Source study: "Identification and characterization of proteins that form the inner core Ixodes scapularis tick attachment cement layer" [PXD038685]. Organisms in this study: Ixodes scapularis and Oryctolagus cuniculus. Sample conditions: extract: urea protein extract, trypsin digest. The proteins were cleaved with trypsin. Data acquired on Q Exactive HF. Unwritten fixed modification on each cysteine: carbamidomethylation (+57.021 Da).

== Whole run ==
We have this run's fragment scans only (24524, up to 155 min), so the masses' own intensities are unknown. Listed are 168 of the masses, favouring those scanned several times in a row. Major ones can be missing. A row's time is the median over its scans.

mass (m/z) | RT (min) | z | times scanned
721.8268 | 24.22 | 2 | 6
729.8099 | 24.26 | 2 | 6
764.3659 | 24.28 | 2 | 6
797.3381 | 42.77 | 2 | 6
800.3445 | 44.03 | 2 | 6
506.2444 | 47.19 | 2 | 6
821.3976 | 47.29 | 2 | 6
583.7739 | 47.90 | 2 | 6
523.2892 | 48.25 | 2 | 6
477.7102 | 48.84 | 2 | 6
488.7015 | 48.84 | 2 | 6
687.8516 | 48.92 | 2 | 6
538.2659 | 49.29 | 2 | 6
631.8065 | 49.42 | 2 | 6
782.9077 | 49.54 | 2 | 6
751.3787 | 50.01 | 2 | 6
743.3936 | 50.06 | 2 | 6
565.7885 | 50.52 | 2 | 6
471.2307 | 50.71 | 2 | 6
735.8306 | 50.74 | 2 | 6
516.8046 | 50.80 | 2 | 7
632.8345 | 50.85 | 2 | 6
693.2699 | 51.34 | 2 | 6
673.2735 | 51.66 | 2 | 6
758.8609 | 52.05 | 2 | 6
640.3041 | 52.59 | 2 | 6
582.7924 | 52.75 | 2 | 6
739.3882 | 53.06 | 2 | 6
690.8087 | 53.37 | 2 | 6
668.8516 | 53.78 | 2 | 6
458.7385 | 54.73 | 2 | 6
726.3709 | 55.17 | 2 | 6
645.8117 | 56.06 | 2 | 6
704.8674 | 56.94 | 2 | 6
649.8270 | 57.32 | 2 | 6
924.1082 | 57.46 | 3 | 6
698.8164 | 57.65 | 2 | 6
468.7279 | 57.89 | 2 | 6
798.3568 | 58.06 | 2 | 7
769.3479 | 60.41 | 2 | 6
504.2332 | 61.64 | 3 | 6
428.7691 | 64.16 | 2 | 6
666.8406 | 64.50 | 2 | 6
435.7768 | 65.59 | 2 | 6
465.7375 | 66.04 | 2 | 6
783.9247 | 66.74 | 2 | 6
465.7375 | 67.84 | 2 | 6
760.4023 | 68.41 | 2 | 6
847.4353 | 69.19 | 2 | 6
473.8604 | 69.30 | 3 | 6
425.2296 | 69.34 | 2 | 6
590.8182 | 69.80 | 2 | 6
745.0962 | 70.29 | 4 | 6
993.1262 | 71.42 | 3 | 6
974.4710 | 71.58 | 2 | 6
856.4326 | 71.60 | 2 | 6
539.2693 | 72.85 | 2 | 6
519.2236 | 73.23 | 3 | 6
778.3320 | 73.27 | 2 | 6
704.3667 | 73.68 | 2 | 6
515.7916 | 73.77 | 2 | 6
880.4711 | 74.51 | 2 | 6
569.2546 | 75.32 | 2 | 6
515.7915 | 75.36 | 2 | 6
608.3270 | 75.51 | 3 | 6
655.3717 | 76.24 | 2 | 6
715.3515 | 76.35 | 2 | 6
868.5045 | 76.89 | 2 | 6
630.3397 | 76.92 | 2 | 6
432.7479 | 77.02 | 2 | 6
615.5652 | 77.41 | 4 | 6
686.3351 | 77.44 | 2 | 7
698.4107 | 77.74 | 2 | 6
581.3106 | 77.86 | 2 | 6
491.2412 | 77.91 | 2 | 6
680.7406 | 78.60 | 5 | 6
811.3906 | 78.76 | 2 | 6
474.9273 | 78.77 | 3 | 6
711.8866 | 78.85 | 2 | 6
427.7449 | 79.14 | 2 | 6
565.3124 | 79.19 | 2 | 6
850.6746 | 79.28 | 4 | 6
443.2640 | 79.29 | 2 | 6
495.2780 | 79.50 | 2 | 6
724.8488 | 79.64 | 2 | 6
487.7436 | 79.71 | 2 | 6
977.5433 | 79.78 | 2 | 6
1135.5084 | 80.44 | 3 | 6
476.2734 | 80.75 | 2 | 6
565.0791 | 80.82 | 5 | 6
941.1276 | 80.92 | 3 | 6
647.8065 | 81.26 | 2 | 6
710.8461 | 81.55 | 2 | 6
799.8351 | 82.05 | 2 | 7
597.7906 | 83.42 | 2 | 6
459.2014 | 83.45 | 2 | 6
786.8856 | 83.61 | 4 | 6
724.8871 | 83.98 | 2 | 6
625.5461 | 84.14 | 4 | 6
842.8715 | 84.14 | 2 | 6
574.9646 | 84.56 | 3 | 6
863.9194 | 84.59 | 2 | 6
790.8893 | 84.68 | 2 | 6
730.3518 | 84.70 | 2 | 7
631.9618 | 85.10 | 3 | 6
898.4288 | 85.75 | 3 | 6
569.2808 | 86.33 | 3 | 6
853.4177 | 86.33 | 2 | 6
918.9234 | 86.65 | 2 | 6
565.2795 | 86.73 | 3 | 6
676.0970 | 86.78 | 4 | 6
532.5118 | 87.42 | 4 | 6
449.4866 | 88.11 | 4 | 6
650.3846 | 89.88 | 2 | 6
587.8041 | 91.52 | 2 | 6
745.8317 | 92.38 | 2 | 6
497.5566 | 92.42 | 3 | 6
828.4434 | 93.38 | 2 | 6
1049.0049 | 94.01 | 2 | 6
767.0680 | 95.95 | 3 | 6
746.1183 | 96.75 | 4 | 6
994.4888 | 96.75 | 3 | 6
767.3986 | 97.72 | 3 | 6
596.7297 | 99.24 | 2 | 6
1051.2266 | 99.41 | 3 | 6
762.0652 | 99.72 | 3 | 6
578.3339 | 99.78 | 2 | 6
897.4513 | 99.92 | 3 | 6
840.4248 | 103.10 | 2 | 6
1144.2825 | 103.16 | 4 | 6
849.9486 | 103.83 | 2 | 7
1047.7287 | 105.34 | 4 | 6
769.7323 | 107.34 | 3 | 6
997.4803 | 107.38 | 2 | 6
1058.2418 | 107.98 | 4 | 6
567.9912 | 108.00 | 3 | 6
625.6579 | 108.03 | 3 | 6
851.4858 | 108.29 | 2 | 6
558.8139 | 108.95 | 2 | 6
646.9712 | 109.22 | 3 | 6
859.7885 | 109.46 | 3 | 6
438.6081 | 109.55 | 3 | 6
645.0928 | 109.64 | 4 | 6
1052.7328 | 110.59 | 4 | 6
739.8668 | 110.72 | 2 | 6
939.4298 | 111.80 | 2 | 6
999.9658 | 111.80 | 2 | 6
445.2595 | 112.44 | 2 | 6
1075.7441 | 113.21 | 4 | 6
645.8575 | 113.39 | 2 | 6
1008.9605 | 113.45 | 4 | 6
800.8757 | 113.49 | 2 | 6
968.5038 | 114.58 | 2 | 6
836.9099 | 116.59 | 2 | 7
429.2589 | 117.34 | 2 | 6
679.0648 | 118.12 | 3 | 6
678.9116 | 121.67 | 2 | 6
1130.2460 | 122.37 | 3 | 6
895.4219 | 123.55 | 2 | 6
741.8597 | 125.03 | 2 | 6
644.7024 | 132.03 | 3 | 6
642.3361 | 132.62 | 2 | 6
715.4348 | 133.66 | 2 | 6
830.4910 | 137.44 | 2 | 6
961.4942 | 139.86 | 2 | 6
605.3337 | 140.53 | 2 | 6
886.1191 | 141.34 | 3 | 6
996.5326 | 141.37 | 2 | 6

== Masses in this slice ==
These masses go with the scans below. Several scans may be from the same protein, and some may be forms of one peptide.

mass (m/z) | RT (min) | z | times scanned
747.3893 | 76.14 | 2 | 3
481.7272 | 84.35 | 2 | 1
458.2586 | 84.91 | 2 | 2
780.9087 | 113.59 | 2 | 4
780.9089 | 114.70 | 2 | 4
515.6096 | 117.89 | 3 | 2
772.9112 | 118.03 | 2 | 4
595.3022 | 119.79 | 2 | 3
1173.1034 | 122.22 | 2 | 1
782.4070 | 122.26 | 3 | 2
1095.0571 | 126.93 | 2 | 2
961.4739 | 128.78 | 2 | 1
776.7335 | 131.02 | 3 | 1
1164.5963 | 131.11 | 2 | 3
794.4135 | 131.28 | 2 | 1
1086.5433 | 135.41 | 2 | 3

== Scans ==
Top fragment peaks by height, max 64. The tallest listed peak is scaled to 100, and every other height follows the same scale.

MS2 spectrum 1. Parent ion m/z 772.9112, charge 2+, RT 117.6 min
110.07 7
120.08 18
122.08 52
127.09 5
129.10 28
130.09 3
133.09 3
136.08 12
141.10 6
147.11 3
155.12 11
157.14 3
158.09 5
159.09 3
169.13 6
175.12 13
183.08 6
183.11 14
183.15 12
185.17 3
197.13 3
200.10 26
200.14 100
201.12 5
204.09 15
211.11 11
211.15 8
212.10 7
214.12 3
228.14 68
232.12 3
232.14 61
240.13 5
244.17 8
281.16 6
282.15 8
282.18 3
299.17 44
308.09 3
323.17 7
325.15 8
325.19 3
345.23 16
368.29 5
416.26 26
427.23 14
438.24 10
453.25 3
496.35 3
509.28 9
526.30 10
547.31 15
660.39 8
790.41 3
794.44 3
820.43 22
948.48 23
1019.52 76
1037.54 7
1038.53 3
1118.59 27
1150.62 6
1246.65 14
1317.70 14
Ranked matches: {"NIAQVAQCLMAIGR": 0.99}
Source protein: Putative muscle-specific protein 20-like isoform x2 (A0A4D5RXE5)
Peak identities: [(175.12, "y1"), (232.14, "y2"), (345.23, "y3"), (416.26, "y4"), (547.31, "y5"), (660.39, "y6"), (820.43, "y7"), (948.48, "y8"), (1019.52, "y9"), (1118.59, "y10"), (1246.65, "y11"), (1317.70, "y12"), (228.14, "b2"), (299.17, "b3"), (427.23, "b4"), (526.30, "b5"), (158.09, "y1-NH3"), (211.11, "b2-NH3"), (281.16, "b3-H2O"), (282.15, "b3-NH3"), (509.28, "b5-NH3"), (200.14, "a2"), (200.10, "internal-AQ")]

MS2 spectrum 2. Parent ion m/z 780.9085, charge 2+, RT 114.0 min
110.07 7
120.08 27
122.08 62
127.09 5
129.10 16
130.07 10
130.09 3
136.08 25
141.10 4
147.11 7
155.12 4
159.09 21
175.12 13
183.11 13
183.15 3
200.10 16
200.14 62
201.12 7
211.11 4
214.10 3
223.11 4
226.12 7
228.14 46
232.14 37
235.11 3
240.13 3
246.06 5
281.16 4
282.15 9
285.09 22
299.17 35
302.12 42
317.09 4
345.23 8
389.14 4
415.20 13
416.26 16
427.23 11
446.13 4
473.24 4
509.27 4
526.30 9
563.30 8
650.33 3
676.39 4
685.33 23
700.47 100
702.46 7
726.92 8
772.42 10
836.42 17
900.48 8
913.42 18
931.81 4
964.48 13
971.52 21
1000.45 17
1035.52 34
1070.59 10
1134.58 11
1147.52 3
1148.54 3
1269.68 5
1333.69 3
Relative to scan 1, the neutral mass is about 15.99 Da heavier. Shared peaks include scan 1's b2, b3, b4, b5, y1, y2, y3 and y4. Shifted by that mass: scan 1's y5 to 563.30, y6 to 676.39, y7 to 836.42, y8 to 964.48, y9 to 1035.52.
Ranked matches: {"NIAQVAQCLM(+15.99)AIGR": 0.99}
Source protein: Putative muscle-specific protein 20-like isoform x2 (A0A4D5RXE5)
Peak identities: [(175.12, "y1"), (232.14, "y2"), (345.23, "y3"), (416.26, "y4"), (563.30, "y5"), (676.39, "y6"), (836.42, "y7"), (964.48, "y8"), (1035.52, "y9"), (1134.58, "y10"), (1333.69, "y12"), (228.14, "b2"), (299.17, "b3"), (427.23, "b4"), (526.30, "b5"), (772.42, "y7-CH4SO"), (900.48, "y8-CH4SO"), (971.52, "y9-CH4SO"), (1070.59, "y10-CH4SO"), (1269.68, "y12-CH4SO"), (211.11, "b2-NH3"), (281.16, "b3-H2O"), (282.15, "b3-NH3"), (509.27, "b5-NH3"), (200.14, "a2")]

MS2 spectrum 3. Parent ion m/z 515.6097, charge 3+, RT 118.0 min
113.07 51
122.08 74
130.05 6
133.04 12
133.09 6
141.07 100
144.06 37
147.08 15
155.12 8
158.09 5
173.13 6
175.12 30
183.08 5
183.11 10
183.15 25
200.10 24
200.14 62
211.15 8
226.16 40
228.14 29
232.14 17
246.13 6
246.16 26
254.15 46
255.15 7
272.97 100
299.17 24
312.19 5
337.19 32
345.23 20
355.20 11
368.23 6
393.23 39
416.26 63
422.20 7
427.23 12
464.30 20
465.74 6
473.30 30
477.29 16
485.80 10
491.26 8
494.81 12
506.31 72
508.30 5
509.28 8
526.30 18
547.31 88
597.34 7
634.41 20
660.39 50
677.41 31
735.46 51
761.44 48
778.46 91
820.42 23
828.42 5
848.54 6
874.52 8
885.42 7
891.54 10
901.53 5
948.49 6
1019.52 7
Same neutral mass as scan 1, at another charge and at about the same time. Recurring here: that scan's y2, y3, y4, y5, y6, y7, y8 and y9.
Ranked matches: {"NIAQVAQCLMAIGR": 0.99}
Source protein: Putative muscle-specific protein 20-like isoform x2 (A0A4D5RXE5)
Peak identities: [(175.12, "y1"), (232.14, "y2"), (345.23, "y3"), (416.26, "y4"), (547.31, "y5"), (660.39, "y6"), (820.42, "y7"), (948.49, "y8"), (1019.52, "y9"), (228.14, "b2"), (299.17, "b3"), (427.23, "b4"), (526.30, "b5"), (597.34, "b6"), (885.42, "b8"), (158.09, "y1-NH3"), (509.28, "b5-NH3"), (200.14, "a2"), (133.04, "imm C(cam)")]

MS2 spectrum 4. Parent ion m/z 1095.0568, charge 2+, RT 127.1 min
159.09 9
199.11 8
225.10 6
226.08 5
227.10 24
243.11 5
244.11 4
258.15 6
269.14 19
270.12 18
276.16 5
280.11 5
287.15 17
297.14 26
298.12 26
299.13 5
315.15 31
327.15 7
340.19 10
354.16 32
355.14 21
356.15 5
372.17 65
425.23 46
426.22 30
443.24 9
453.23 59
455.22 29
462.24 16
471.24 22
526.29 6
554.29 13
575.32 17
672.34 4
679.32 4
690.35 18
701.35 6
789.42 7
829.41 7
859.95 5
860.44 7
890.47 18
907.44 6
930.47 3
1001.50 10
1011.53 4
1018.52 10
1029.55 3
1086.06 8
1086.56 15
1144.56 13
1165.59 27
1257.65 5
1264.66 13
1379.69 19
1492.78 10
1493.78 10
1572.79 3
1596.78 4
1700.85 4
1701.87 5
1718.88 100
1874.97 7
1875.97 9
Ranked matches: {"QWGVPEIDVFQTVDLWEK": 0.99}
Source protein: Putative muscle-specific protein 20-like isoform x2 (A0A4D5RXE5)
Peak identities: [(276.16, "y2"), (462.24, "y3"), (575.32, "y4"), (690.35, "y5"), (789.42, "y6"), (890.47, "y7"), (1018.52, "y8"), (1165.59, "y9"), (1264.66, "y10"), (1379.69, "y11"), (1492.78, "y12"), (1718.88, "y14"), (859.95, "y14++"), (1874.97, "y16"), (315.15, "b2"), (372.17, "b3"), (471.24, "b4"), (258.15, "y2-H2O"), (672.34, "y5-H2O"), (1001.50, "y8-NH3"), (297.14, "b2-H2O"), (298.12, "b2-NH3"), (354.16, "b3-H2O"), (355.14, "b3-NH3"), (453.23, "b4-H2O"), (679.32, "b6-H2O"), (907.44, "b8-H2O"), (1596.78, "b14-H2O"), (287.15, "a2"), (443.24, "a4"), (1086.06, "parent-H2O++"), (199.11, "internal-PE-CO"), (227.10, "internal-PE"), (244.11, "internal-WG"), (340.19, "internal-PEI"), (455.22, "internal-PEID"), (554.29, "internal-PEIDV"), (701.35, "internal-PEIDVF"), (159.09, "imm W"), (860.44, "y14++ iso1"), (1086.56, "parent-H2O++ iso1"), (1493.78, "y12 iso1"), (1875.97, "y16 iso1")]

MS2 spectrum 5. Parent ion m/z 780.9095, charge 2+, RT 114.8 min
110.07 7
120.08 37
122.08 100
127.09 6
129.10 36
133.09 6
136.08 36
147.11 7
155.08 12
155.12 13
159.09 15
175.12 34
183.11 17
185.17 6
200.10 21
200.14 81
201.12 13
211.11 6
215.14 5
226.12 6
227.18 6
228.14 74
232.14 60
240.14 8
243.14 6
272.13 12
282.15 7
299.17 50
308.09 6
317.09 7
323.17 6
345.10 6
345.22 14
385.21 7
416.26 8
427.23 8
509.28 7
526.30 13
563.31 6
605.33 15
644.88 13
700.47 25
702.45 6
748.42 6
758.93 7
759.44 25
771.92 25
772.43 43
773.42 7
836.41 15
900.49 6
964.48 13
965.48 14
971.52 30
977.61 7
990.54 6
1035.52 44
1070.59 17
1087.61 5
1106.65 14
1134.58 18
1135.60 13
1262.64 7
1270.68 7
Same precursor as scan 2. The peaks in common include scan 2's y1, y2, y3, y4, y7, y8, y9 and y10.
Ranked matches: {"NIAQVAQCLM(+15.99)AIGR": 0.99}
Source protein: Putative muscle-specific protein 20-like isoform x2 (A0A4D5RXE5)
Peak identities: [(175.12, "y1"), (232.14, "y2"), (345.22, "y3"), (416.26, "y4"), (836.41, "y7"), (964.48, "y8"), (1035.52, "y9"), (1134.58, "y10"), (1262.64, "y11"), (228.14, "b2"), (299.17, "b3"), (427.23, "b4"), (526.30, "b5"), (971.52, "y9-CH4SO"), (211.11, "b2-NH3"), (282.15, "b3-NH3"), (509.28, "b5-NH3"), (200.14, "a2"), (965.48, "y8 iso1")]

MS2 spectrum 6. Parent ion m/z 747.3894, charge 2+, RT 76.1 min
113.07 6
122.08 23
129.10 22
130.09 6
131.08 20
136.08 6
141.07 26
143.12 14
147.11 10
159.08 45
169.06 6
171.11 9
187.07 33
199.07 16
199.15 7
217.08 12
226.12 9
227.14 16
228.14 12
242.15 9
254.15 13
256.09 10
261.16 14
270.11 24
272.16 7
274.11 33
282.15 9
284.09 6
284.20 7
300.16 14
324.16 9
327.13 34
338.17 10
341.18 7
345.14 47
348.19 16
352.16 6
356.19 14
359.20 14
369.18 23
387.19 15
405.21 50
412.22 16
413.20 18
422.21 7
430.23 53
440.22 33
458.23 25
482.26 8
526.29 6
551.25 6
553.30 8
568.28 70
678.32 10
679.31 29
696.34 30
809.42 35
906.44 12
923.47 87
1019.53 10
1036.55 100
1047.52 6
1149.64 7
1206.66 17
Ranked matches: {"ASEGIINLQYGSNK": 0.99}
Source protein: Putative muscle-specific protein 20-like isoform x2 (A0A4D5RXE5)
Peak identities: [(147.11, "y1"), (261.16, "y2"), (348.19, "y3"), (405.21, "y4"), (568.28, "y5"), (696.34, "y6"), (809.42, "y7"), (923.47, "y8"), (1036.55, "y9"), (1149.64, "y10"), (1206.66, "y11"), (159.08, "b2"), (345.14, "b4"), (458.23, "b5"), (129.10, "y1-H2O"), (130.09, "y1-NH3"), (551.25, "y5-NH3"), (678.32, "y6-H2O"), (679.31, "y6-NH3"), (906.44, "y8-NH3"), (1019.53, "y9-NH3"), (141.07, "b2-H2O"), (270.11, "b3-H2O"), (327.13, "b4-H2O"), (440.22, "b5-H2O"), (553.30, "b6-H2O"), (131.08, "a2"), (430.23, "a5"), (143.12, "internal-GI-CO"), (169.06, "internal-EG-H2O"), (171.11, "internal-GI"), (187.07, "internal-EG"), (199.07, "internal-SE-H2O"), (217.08, "internal-SE"), (228.14, "internal-IN"), (242.15, "internal-LQ"), (256.09, "internal-SEG-H2O"), (274.11, "internal-SEG"), (282.15, "internal-EGI-H2O"), (284.20, "internal-GII"), (300.16, "internal-EGI"), (136.08, "imm Y")]

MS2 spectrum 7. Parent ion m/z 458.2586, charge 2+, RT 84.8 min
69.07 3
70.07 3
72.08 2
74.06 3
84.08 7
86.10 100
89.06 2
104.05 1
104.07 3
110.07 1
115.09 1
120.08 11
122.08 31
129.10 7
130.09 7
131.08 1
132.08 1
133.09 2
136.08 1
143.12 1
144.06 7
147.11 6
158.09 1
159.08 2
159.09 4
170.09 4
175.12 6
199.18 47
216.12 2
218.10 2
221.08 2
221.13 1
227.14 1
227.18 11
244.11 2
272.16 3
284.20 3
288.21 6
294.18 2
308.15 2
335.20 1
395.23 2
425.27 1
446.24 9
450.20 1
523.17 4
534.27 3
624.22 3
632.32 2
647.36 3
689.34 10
Ranked matches: {"ILGWGVDR": 0.90}
Source protein: Cysteine proteinase, putative (IscW_ISCW005779, B7PNL8)
Peak identities: [(175.12, "y1"), (446.24, "y4"), (632.32, "y5"), (689.34, "y6"), (227.18, "b2"), (284.20, "b3"), (158.09, "y1-NH3"), (308.15, "y5-NH3++"), (199.18, "a2"), (216.12, "internal-GW-CO"), (244.11, "internal-GW"), (72.08, "imm V"), (86.10, "imm L/I"), (159.09, "imm W")]

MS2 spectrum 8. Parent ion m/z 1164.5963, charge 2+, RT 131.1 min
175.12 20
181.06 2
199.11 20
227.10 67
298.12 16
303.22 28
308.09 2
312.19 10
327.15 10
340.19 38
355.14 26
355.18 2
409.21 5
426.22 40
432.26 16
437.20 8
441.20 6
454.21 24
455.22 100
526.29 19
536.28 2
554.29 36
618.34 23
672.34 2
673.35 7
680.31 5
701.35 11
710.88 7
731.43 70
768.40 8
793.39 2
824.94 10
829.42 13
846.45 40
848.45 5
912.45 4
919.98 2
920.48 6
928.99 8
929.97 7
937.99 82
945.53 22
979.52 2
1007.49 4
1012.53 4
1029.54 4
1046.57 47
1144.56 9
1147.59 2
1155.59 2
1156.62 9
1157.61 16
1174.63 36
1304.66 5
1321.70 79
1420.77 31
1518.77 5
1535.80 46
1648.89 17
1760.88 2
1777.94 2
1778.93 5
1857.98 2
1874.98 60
Ranked matches: {"(-17.03)-QWGVPEIDVFQTVDLWEKR": 0.99}
Source protein: Putative muscle-specific protein 20-like isoform x2 (A0A4D5RXE5)
Peak identities: [(175.12, "y1"), (303.22, "y2"), (432.26, "y3"), (618.34, "y4"), (731.43, "y5"), (846.45, "y6"), (945.53, "y7"), (1046.57, "y8"), (1174.63, "y9"), (1321.70, "y10"), (1420.77, "y11"), (710.88, "y11++"), (1535.80, "y12"), (768.40, "y12++"), (1648.89, "y13"), (824.94, "y13++"), (1777.94, "y14"), (1874.98, "y15"), (937.99, "y15++"), (298.12, "b2"), (355.14, "b3"), (454.21, "b4"), (680.31, "b6"), (793.39, "b7"), (1007.49, "b9"), (1029.54, "y8-NH3"), (1156.62, "y9-H2O"), (1157.61, "y9-NH3"), (1304.66, "y10-NH3"), (1518.77, "y12-NH3"), (928.99, "y15-H2O++"), (327.15, "a3"), (426.22, "a4"), (1155.59, "parent-H2O++"), (199.11, "internal-PE-CO"), (227.10, "internal-PE"), (340.19, "internal-PEI"), (455.22, "internal-PEID"), (554.29, "internal-PEIDV"), (701.35, "internal-PEIDVF")]

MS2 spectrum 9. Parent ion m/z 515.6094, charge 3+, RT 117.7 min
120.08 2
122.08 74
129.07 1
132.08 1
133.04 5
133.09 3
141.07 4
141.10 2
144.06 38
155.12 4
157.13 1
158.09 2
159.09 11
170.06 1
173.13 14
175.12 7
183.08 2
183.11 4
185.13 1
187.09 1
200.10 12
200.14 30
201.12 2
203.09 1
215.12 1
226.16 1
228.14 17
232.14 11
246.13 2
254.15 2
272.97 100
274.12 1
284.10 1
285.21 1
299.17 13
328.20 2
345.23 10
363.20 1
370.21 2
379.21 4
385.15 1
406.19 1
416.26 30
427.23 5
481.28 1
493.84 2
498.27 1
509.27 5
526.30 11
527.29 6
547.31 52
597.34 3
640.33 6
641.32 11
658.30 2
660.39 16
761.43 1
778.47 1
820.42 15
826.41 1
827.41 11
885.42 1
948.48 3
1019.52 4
Same precursor as scan 3 and at about the same time. The peaks in common include scan 3's y2, y3, y4, y5, y6, y7, y8 and y9.
Ranked matches: {"NIAQVAQCLMAIGR": 0.99}
Source protein: Putative muscle-specific protein 20-like isoform x2 (A0A4D5RXE5)
Peak identities: [(175.12, "y1"), (232.14, "y2"), (345.23, "y3"), (416.26, "y4"), (547.31, "y5"), (660.39, "y6"), (820.42, "y7"), (948.48, "y8"), (1019.52, "y9"), (228.14, "b2"), (299.17, "b3"), (427.23, "b4"), (526.30, "b5"), (597.34, "b6"), (885.42, "b8"), (158.09, "y1-NH3"), (215.12, "y2-NH3"), (328.20, "y3-NH3"), (509.27, "b5-NH3"), (200.14, "a2"), (157.13, "internal-IA-CO"), (185.13, "internal-IA"), (200.10, "internal-AQ"), (203.09, "internal-MA"), (246.13, "internal-CL-CO"), (274.12, "internal-CL"), (370.21, "internal-AQVA"), (133.04, "imm C(cam)")]

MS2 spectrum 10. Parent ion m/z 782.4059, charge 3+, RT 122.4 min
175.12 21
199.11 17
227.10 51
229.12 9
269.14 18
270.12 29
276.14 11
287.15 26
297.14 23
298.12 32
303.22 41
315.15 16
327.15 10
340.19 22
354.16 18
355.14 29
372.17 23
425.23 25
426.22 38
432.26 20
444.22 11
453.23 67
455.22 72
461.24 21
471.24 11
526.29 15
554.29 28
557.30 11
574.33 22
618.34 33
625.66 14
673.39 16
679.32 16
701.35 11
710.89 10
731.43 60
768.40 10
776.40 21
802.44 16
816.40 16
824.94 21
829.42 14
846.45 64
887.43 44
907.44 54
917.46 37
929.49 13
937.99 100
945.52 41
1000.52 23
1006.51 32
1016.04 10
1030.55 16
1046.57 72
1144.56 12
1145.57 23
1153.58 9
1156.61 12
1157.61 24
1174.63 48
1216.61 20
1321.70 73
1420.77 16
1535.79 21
Compared with scan 8, this peptide measures about 17.02 Da heavier. The peaks in common include that scan's y9, y10, y11, y11++, y12, y12++, y13++ and y15++. Shifted by that mass: that scan's b3 to 372.17, b4 to 471.24.
Ranked matches: {"QWGVPEIDVFQTVDLWEKR": 0.99}
Source protein: Putative muscle-specific protein 20-like isoform x2 (A0A4D5RXE5)
Peak identities: [(175.12, "y1"), (303.22, "y2"), (432.26, "y3"), (618.34, "y4"), (731.43, "y5"), (846.45, "y6"), (945.52, "y7"), (1046.57, "y8"), (1174.63, "y9"), (1321.70, "y10"), (1420.77, "y11"), (710.89, "y11++"), (1535.79, "y12"), (768.40, "y12++"), (824.94, "y13++"), (937.99, "y15++"), (1016.04, "y17++"), (315.15, "b2"), (372.17, "b3"), (471.24, "b4"), (1156.61, "y9-H2O"), (1157.61, "y9-NH3"), (929.49, "y15-NH3++"), (297.14, "b2-H2O"), (298.12, "b2-NH3"), (354.16, "b3-H2O"), (355.14, "b3-NH3"), (453.23, "b4-H2O"), (679.32, "b6-H2O"), (907.44, "b8-H2O"), (1006.51, "b9-H2O"), (1153.58, "b10-H2O"), (287.15, "a2"), (776.40, "parent-H2O+++"), (199.11, "internal-PE-CO"), (227.10, "internal-PE"), (229.12, "internal-ID"), (276.14, "internal-FQ"), (340.19, "internal-PEI"), (455.22, "internal-PEID"), (554.29, "internal-PEIDV"), (701.35, "internal-PEIDVF")]

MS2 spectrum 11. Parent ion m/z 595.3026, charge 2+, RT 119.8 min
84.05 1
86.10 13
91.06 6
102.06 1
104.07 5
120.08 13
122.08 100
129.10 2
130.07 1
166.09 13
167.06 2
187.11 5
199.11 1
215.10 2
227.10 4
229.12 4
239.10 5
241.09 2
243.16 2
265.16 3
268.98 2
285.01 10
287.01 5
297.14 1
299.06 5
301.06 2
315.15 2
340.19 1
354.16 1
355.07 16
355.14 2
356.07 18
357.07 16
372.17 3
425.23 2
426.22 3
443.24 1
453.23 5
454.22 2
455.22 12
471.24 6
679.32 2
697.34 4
Against scan 4, the neutral mass is about 999.51 Da lighter. The peaks in common include that scan's b2, b3 and b4. Moved by the same mass: scan 4's y9 to 166.09 (y1 here), y10 to 265.16 (y2 here).
Ranked matches: {"QWGVPEIDVF": 0.99}
Source protein: Putative muscle-specific protein 20-like isoform x2 (A0A4D5RXE5)
Peak identities: [(166.09, "y1"), (265.16, "y2"), (315.15, "b2"), (372.17, "b3"), (471.24, "b4"), (697.34, "b6"), (297.14, "b2-H2O"), (354.16, "b3-H2O"), (453.23, "b4-H2O"), (679.32, "b6-H2O"), (443.24, "a4"), (340.19, "internal-PEI"), (455.22, "internal-PEID"), (84.05, "imm E-H2O"), (86.10, "imm L/I"), (102.06, "imm E"), (120.08, "imm F")]

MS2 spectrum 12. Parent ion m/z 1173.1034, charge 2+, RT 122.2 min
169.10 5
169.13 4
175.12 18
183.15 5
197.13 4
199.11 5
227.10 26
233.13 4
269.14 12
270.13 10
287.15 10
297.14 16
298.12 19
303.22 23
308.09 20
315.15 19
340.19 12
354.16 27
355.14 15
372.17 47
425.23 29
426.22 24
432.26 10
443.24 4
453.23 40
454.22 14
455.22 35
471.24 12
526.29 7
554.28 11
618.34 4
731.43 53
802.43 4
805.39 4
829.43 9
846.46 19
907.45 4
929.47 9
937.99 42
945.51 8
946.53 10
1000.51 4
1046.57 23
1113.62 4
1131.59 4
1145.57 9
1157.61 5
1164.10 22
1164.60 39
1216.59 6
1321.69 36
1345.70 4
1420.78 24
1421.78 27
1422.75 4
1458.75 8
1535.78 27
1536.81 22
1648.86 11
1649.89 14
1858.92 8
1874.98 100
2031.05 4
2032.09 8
The same neutral mass as scan 10, at another charge and at about the same time. Recurring here: that scan's y5, y6, y7, y8, y10, y11, y12 and y15++.
Ranked matches: {"QWGVPEIDVFQTVDLWEKR": 0.99}
Source protein: Putative muscle-specific protein 20-like isoform x2 (A0A4D5RXE5)
Peak identities: [(175.12, "y1"), (303.22, "y2"), (432.26, "y3"), (618.34, "y4"), (731.43, "y5"), (846.46, "y6"), (945.51, "y7"), (1046.57, "y8"), (1321.69, "y10"), (1420.78, "y11"), (1535.78, "y12"), (1648.86, "y13"), (1874.98, "y15"), (937.99, "y15++"), (2031.05, "y17"), (315.15, "b2"), (372.17, "b3"), (471.24, "b4"), (829.43, "y6-NH3"), (1157.61, "y9-NH3"), (929.47, "y15-NH3++"), (297.14, "b2-H2O"), (298.12, "b2-NH3"), (354.16, "b3-H2O"), (355.14, "b3-NH3"), (453.23, "b4-H2O"), (907.45, "b8-H2O"), (287.15, "a2"), (443.24, "a4"), (1164.10, "parent-H2O++"), (1164.60, "parent-NH3++"), (169.13, "internal-VP-CO"), (197.13, "internal-VP"), (199.11, "internal-PE-CO"), (227.10, "internal-PE"), (340.19, "internal-PEI"), (455.22, "internal-PEID"), (554.28, "internal-PEIDV"), (1421.78, "y11 iso1")]

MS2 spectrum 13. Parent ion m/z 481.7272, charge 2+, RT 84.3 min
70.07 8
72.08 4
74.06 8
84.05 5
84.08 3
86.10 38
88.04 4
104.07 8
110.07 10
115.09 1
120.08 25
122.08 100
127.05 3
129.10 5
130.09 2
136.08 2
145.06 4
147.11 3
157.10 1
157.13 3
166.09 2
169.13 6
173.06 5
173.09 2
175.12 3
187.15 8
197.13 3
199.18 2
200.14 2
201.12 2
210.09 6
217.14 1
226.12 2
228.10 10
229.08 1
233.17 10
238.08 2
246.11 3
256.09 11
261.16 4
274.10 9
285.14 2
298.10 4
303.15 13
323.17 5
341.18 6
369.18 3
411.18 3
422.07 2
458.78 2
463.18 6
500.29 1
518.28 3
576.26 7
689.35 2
Ranked matches: {"DGTILCHF": 0.99}
Source protein: Putative muscle-specific protein 20-like isoform x2 (A0A4D5RXE5)
Peak identities: [(166.09, "y1"), (303.15, "y2"), (463.18, "y3"), (576.26, "y4"), (689.35, "y5"), (173.06, "b2"), (274.10, "b3"), (285.14, "y2-H2O"), (256.09, "b3-H2O"), (369.18, "b4-H2O"), (88.04, "a1"), (145.06, "a2"), (246.11, "a3"), (411.18, "internal-LCH"), (74.06, "imm T"), (86.10, "imm L/I"), (110.07, "imm H"), (120.08, "imm F")]

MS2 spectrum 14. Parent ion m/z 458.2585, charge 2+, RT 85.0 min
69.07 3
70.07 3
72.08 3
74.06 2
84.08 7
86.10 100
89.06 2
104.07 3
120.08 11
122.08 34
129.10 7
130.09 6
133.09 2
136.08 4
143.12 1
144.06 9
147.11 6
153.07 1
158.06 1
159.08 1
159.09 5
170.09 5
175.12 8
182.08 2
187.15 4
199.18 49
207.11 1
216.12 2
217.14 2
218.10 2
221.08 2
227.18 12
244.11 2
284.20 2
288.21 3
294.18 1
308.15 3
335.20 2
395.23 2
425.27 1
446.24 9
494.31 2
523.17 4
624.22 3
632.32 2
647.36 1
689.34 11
Same precursor as scan 7 and at about the same time. Shared peaks include scan 7's b2, b3, y1, y4, y5 and y6.
Ranked matches: {"ILGWGVDR": 0.90}
Source protein: Cysteine proteinase, putative (IscW_ISCW005779, B7PNL8)
Peak identities: [(175.12, "y1"), (446.24, "y4"), (632.32, "y5"), (689.34, "y6"), (227.18, "b2"), (284.20, "b3"), (308.15, "y5-NH3++"), (199.18, "a2"), (216.12, "internal-GW-CO"), (244.11, "internal-GW"), (72.08, "imm V"), (86.10, "imm L/I"), (159.09, "imm W")]

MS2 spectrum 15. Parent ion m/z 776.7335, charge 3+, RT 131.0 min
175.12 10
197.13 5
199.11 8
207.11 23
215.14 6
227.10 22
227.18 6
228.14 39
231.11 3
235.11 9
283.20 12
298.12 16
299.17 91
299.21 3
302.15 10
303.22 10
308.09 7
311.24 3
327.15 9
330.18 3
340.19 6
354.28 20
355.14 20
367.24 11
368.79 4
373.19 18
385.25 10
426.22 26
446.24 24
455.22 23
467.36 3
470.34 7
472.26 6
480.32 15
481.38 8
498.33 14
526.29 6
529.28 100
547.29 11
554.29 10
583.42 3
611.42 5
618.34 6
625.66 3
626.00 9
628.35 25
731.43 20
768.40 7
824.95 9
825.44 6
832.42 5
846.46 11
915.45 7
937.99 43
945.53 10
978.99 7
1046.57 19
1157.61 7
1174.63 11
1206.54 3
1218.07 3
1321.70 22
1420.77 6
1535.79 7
The same neutral mass as scan 8, at another charge and at about the same time. The peaks in common include that scan's y8, y9, y10, y11, y12, y12++, y13++ and y15++.
Ranked matches: {"(-17.03)-QWGVPEIDVFQTVDLWEKR": 0.99}
Source protein: Putative muscle-specific protein 20-like isoform x2 (A0A4D5RXE5)
Peak identities: [(175.12, "y1"), (303.22, "y2"), (618.34, "y4"), (731.43, "y5"), (846.46, "y6"), (945.53, "y7"), (1046.57, "y8"), (1174.63, "y9"), (1321.70, "y10"), (1420.77, "y11"), (1535.79, "y12"), (768.40, "y12++"), (824.95, "y13++"), (937.99, "y15++"), (298.12, "b2"), (355.14, "b3"), (1157.61, "y9-NH3"), (327.15, "a3"), (340.19, "internal-PEI"), (455.22, "internal-PEID"), (554.29, "internal-PEIDV")]

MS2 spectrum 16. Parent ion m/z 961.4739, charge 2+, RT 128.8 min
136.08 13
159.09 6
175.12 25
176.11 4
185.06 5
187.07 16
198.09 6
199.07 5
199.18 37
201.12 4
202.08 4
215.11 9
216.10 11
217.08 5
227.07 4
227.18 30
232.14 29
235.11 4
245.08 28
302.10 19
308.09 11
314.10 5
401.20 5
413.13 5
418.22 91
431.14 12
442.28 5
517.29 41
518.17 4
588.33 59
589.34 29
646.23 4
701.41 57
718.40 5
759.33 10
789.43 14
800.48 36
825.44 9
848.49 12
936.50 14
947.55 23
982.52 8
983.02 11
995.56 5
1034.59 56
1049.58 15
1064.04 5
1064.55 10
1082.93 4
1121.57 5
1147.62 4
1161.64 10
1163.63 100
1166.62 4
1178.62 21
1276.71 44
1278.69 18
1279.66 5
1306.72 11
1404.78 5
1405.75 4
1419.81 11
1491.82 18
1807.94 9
Ranked matches: {"GEDESQIESFVLAVWGR": 0.99}
Source protein: Cysteine proteinase, putative (IscW_ISCW005779, B7PNL8)
Peak identities: [(175.12, "y1"), (232.14, "y2"), (418.22, "y3"), (517.29, "y4"), (588.33, "y5"), (701.41, "y6"), (800.48, "y7"), (947.55, "y8"), (1034.59, "y9"), (1163.63, "y10"), (1276.71, "y11"), (1404.78, "y12"), (187.07, "b2"), (302.10, "b3"), (431.14, "b4"), (518.17, "b5"), (646.23, "b6"), (759.33, "b7"), (215.11, "y2-NH3"), (401.20, "y3-NH3"), (413.13, "b4-H2O"), (198.09, "internal-SQ-H2O"), (199.07, "internal-ES-H2O"), (216.10, "internal-SQ"), (217.08, "internal-ES"), (227.07, "internal-ED-H2O"), (235.11, "internal-SF"), (245.08, "internal-ED"), (159.09, "imm W")]

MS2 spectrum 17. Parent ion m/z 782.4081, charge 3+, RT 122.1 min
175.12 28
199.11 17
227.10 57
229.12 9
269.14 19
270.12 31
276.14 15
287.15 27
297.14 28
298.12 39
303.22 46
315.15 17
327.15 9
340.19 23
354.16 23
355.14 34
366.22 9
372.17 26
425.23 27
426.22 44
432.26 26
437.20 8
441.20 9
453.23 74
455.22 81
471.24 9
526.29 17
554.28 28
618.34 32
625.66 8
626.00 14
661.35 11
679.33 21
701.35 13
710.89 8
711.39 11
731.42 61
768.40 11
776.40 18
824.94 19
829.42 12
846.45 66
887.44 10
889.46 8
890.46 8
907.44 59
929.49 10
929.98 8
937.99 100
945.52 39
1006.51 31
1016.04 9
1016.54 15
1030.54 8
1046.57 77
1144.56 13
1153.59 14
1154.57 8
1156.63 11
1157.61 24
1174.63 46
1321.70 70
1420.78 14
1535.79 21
Same precursor as scan 10 and at about the same time. The peaks in common include that scan's y9, y10, y11++, y12, y12++, y13++, y15++ and y17++.
Ranked matches: {"QWGVPEIDVFQTVDLWEKR": 0.99}
Source protein: Putative muscle-specific protein 20-like isoform x2 (A0A4D5RXE5)
Peak identities: [(175.12, "y1"), (303.22, "y2"), (432.26, "y3"), (618.34, "y4"), (731.42, "y5"), (366.22, "y5++"), (846.45, "y6"), (945.52, "y7"), (1046.57, "y8"), (1174.63, "y9"), (1321.70, "y10"), (661.35, "y10++"), (710.89, "y11++"), (1535.79, "y12"), (768.40, "y12++"), (824.94, "y13++"), (889.46, "y14++"), (937.99, "y15++"), (1016.04, "y17++"), (315.15, "b2"), (372.17, "b3"), (471.24, "b4"), (1156.63, "y9-H2O"), (1157.61, "y9-NH3"), (297.14, "b2-H2O"), (298.12, "b2-NH3"), (354.16, "b3-H2O"), (355.14, "b3-NH3"), (453.23, "b4-H2O"), (679.33, "b6-H2O"), (907.44, "b8-H2O"), (1006.51, "b9-H2O"), (287.15, "a2"), (776.40, "parent-H2O+++"), (199.11, "internal-PE-CO"), (227.10, "internal-PE"), (229.12, "internal-ID"), (276.14, "internal-FQ"), (340.19, "internal-PEI"), (455.22, "internal-PEID"), (554.28, "internal-PEIDV"), (711.39, "y11++ iso1"), (1016.54, "y17++ iso1")]

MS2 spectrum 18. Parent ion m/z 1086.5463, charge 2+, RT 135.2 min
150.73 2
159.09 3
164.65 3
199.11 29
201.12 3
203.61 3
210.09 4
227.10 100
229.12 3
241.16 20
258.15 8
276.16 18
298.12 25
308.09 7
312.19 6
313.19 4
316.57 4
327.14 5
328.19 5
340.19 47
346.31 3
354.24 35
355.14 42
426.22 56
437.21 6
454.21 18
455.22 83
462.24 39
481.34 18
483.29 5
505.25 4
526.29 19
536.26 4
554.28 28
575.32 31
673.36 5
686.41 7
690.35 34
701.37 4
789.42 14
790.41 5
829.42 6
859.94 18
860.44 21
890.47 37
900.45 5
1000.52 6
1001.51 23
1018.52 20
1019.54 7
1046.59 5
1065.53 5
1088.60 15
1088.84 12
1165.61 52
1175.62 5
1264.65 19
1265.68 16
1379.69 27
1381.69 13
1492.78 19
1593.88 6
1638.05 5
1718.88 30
Relative to scan 4, the neutral mass is about 17.02 Da lighter. The peaks in common include scan 4's y7, y8, y9, y10, y11, y12, y14 and y14++. Moved by the same mass: scan 4's b2 to 298.12, b3 to 355.14, b4 to 454.21.
Ranked matches: {"(-17.03)-QWGVPEIDVFQTVDLWEK": 0.99}
Source protein: Putative muscle-specific protein 20-like isoform x2 (A0A4D5RXE5)
Peak identities: [(276.16, "y2"), (462.24, "y3"), (575.32, "y4"), (690.35, "y5"), (789.42, "y6"), (890.47, "y7"), (1018.52, "y8"), (1165.61, "y9"), (1264.65, "y10"), (1379.69, "y11"), (1492.78, "y12"), (1718.88, "y14"), (859.94, "y14++"), (298.12, "b2"), (355.14, "b3"), (454.21, "b4"), (258.15, "y2-H2O"), (1000.52, "y8-H2O"), (1001.51, "y8-NH3"), (327.14, "a3"), (426.22, "a4"), (199.11, "internal-PE-CO"), (201.12, "internal-TV"), (227.10, "internal-PE"), (328.19, "internal-IDV"), (340.19, "internal-PEI"), (455.22, "internal-PEID"), (554.28, "internal-PEIDV"), (159.09, "imm W"), (860.44, "y14++ iso1")]

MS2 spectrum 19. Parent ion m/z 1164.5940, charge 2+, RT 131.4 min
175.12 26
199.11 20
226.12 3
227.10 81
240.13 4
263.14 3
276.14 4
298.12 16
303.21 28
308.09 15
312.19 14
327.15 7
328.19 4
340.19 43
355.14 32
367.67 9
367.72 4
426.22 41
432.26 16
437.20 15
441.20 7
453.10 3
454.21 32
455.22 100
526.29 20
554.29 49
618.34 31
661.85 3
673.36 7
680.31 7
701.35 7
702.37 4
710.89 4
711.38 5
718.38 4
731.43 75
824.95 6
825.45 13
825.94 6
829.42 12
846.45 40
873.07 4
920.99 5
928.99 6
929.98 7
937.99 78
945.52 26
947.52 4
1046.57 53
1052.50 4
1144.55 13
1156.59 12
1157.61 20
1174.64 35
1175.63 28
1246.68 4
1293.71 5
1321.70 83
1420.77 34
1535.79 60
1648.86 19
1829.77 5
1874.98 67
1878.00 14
The same precursor as scan 8 and at about the same time. Recurring here: scan 8's y10, y11, y11++, y12, y13, y13++, y15 and y15++.
Ranked matches: {"(-17.03)-QWGVPEIDVFQTVDLWEKR": 0.99}
Source protein: Putative muscle-specific protein 20-like isoform x2 (A0A4D5RXE5)
Peak identities: [(175.12, "y1"), (303.21, "y2"), (432.26, "y3"), (618.34, "y4"), (731.43, "y5"), (846.45, "y6"), (945.52, "y7"), (1046.57, "y8"), (1174.64, "y9"), (1321.70, "y10"), (1420.77, "y11"), (710.89, "y11++"), (1535.79, "y12"), (1648.86, "y13"), (824.95, "y13++"), (1874.98, "y15"), (937.99, "y15++"), (298.12, "b2"), (355.14, "b3"), (454.21, "b4"), (680.31, "b6"), (829.42, "y6-NH3"), (1157.61, "y9-NH3"), (702.37, "y11-NH3++"), (928.99, "y15-H2O++"), (327.15, "a3"), (426.22, "a4"), (199.11, "internal-PE-CO"), (227.10, "internal-PE"), (276.14, "internal-FQ"), (340.19, "internal-PEI"), (455.22, "internal-PEID"), (554.29, "internal-PEIDV")]

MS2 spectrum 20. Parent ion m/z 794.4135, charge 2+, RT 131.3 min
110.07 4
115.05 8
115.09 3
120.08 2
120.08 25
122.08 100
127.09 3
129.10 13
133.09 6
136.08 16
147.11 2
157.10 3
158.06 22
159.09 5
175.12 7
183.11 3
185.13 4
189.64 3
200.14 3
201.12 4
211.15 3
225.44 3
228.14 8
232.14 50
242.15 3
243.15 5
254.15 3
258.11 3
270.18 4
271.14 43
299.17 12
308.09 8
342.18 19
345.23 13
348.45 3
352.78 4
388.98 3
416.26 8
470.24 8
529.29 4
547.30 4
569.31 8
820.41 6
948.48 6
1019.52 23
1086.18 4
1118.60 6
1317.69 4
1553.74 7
Against scan 1, this peptide measures about 43.00 Da heavier. Recurring here: scan 1's y3, y4, y5, y7, y8, y9, y10 and y12. Shifted by that mass: that scan's b2 to 271.14, b3 to 342.18, b4 to 470.24, b5 to 569.31.
Ranked matches: {"(+43.01)-NIAQVAQCLMAIGR": 0.90}
Source protein: Putative muscle-specific protein 20-like isoform x2 (A0A4D5RXE5)
Peak identities: [(175.12, "y1"), (232.14, "y2"), (345.23, "y3"), (416.26, "y4"), (547.30, "y5"), (820.41, "y7"), (948.48, "y8"), (1019.52, "y9"), (1118.60, "y10"), (1317.69, "y12"), (158.06, "b1"), (271.14, "b2"), (342.18, "b3"), (470.24, "b4"), (569.31, "b5"), (243.15, "a2"), (185.13, "internal-IA"), (200.14, "internal-QV-CO"), (228.14, "internal-QV"), (242.15, "internal-AIG"), (299.17, "internal-AQV")]

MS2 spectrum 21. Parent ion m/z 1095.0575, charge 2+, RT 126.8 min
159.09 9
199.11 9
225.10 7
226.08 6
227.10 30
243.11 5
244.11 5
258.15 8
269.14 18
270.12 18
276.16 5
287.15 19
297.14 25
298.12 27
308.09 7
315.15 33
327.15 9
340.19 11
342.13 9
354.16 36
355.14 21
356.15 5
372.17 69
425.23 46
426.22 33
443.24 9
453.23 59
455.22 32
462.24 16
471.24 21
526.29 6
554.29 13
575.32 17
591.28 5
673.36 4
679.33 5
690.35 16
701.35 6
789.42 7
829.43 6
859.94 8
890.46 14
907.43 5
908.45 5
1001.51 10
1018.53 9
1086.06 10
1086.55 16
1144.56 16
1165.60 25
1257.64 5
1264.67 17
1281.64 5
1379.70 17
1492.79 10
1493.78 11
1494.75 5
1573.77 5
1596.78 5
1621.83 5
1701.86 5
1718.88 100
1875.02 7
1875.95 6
The same precursor as scan 4 and at about the same time. Recurring here: that scan's y7, y8, y9, y10, y11, y12, y14 and y14++.
Ranked matches: {"QWGVPEIDVFQTVDLWEK": 0.99}
Source protein: Putative muscle-specific protein 20-like isoform x2 (A0A4D5RXE5)
Peak identities: [(276.16, "y2"), (462.24, "y3"), (575.32, "y4"), (690.35, "y5"), (789.42, "y6"), (890.46, "y7"), (1018.53, "y8"), (1165.60, "y9"), (1264.67, "y10"), (1379.70, "y11"), (1492.79, "y12"), (1621.83, "y13"), (1718.88, "y14"), (859.94, "y14++"), (315.15, "b2"), (372.17, "b3"), (471.24, "b4"), (258.15, "y2-H2O"), (1001.51, "y8-NH3"), (1701.86, "y14-NH3"), (297.14, "b2-H2O"), (298.12, "b2-NH3"), (354.16, "b3-H2O"), (355.14, "b3-NH3"), (453.23, "b4-H2O"), (679.33, "b6-H2O"), (907.43, "b8-H2O"), (1281.64, "b11-H2O"), (1596.78, "b14-H2O"), (287.15, "a2"), (443.24, "a4"), (1086.06, "parent-H2O++"), (1086.55, "parent-NH3++"), (199.11, "internal-PE-CO"), (227.10, "internal-PE"), (244.11, "internal-WG"), (340.19, "internal-PEI"), (455.22, "internal-PEID"), (554.29, "internal-PEIDV"), (701.35, "internal-PEIDVF"), (159.09, "imm W"), (1493.78, "y12 iso1")]

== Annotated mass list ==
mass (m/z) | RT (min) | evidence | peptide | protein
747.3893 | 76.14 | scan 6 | ASEGIINLQYGSNK | Putative muscle-specific protein 20-like isoform x2 (A0A4D5RXE5)
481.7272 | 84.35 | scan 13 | DGTILCHF | Putative muscle-specific protein 20-like isoform x2 (A0A4D5RXE5)
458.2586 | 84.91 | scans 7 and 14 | ILGWGVDR | Cysteine proteinase, putative (B7PNL8)
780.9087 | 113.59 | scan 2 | NIAQVAQCLM(+15.99)AIGR | Putative muscle-specific protein 20-like isoform x2 (A0A4D5RXE5)
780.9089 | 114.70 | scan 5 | NIAQVAQCLM(+15.99)AIGR | Putative muscle-specific protein 20-like isoform x2 (A0A4D5RXE5)
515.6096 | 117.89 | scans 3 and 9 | NIAQVAQCLMAIGR | Putative muscle-specific protein 20-like isoform x2 (A0A4D5RXE5)
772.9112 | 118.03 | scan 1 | NIAQVAQCLMAIGR | Putative muscle-specific protein 20-like isoform x2 (A0A4D5RXE5)
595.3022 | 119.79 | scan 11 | QWGVPEIDVF | Putative muscle-specific protein 20-like isoform x2 (A0A4D5RXE5)
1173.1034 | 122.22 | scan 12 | QWGVPEIDVFQTVDLWEKR | Putative muscle-specific protein 20-like isoform x2 (A0A4D5RXE5)
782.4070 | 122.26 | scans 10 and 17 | QWGVPEIDVFQTVDLWEKR | Putative muscle-specific protein 20-like isoform x2 (A0A4D5RXE5)
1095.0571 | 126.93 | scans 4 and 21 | QWGVPEIDVFQTVDLWEK | Putative muscle-specific protein 20-like isoform x2 (A0A4D5RXE5)
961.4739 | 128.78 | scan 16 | GEDESQIESFVLAVWGR | Cysteine proteinase, putative (B7PNL8)
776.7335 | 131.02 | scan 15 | (-17.03)-QWGVPEIDVFQTVDLWEKR | Putative muscle-specific protein 20-like isoform x2 (A0A4D5RXE5)
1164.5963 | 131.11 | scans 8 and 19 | (-17.03)-QWGVPEIDVFQTVDLWEKR | Putative muscle-specific protein 20-like isoform x2 (A0A4D5RXE5)
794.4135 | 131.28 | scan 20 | (+43.01)-NIAQVAQCLMAIGR | Putative muscle-specific protein 20-like isoform x2 (A0A4D5RXE5)
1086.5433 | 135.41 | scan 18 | (-17.03)-QWGVPEIDVFQTVDLWEK | Putative muscle-specific protein 20-like isoform x2 (A0A4D5RXE5)

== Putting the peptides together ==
- Scans 1, 2, 3, 4, 5, 6, 8, 9, 10, 11, 12, 13, 15, 17, 18, 19, 20 and 21: 6 peptides of Putative muscle-specific protein 20-like isoform x2 (A0A4D5RXE5). These scans cover residues 77-84, 118-150 and 182-195 of its 288 residues.
- Scans 7, 14 and 16: 2 peptides of Cysteine proteinase, putative (IscW_ISCW005779, B7PNL8). These scans cover residues 160-167 and 197-213 of its 238 residues.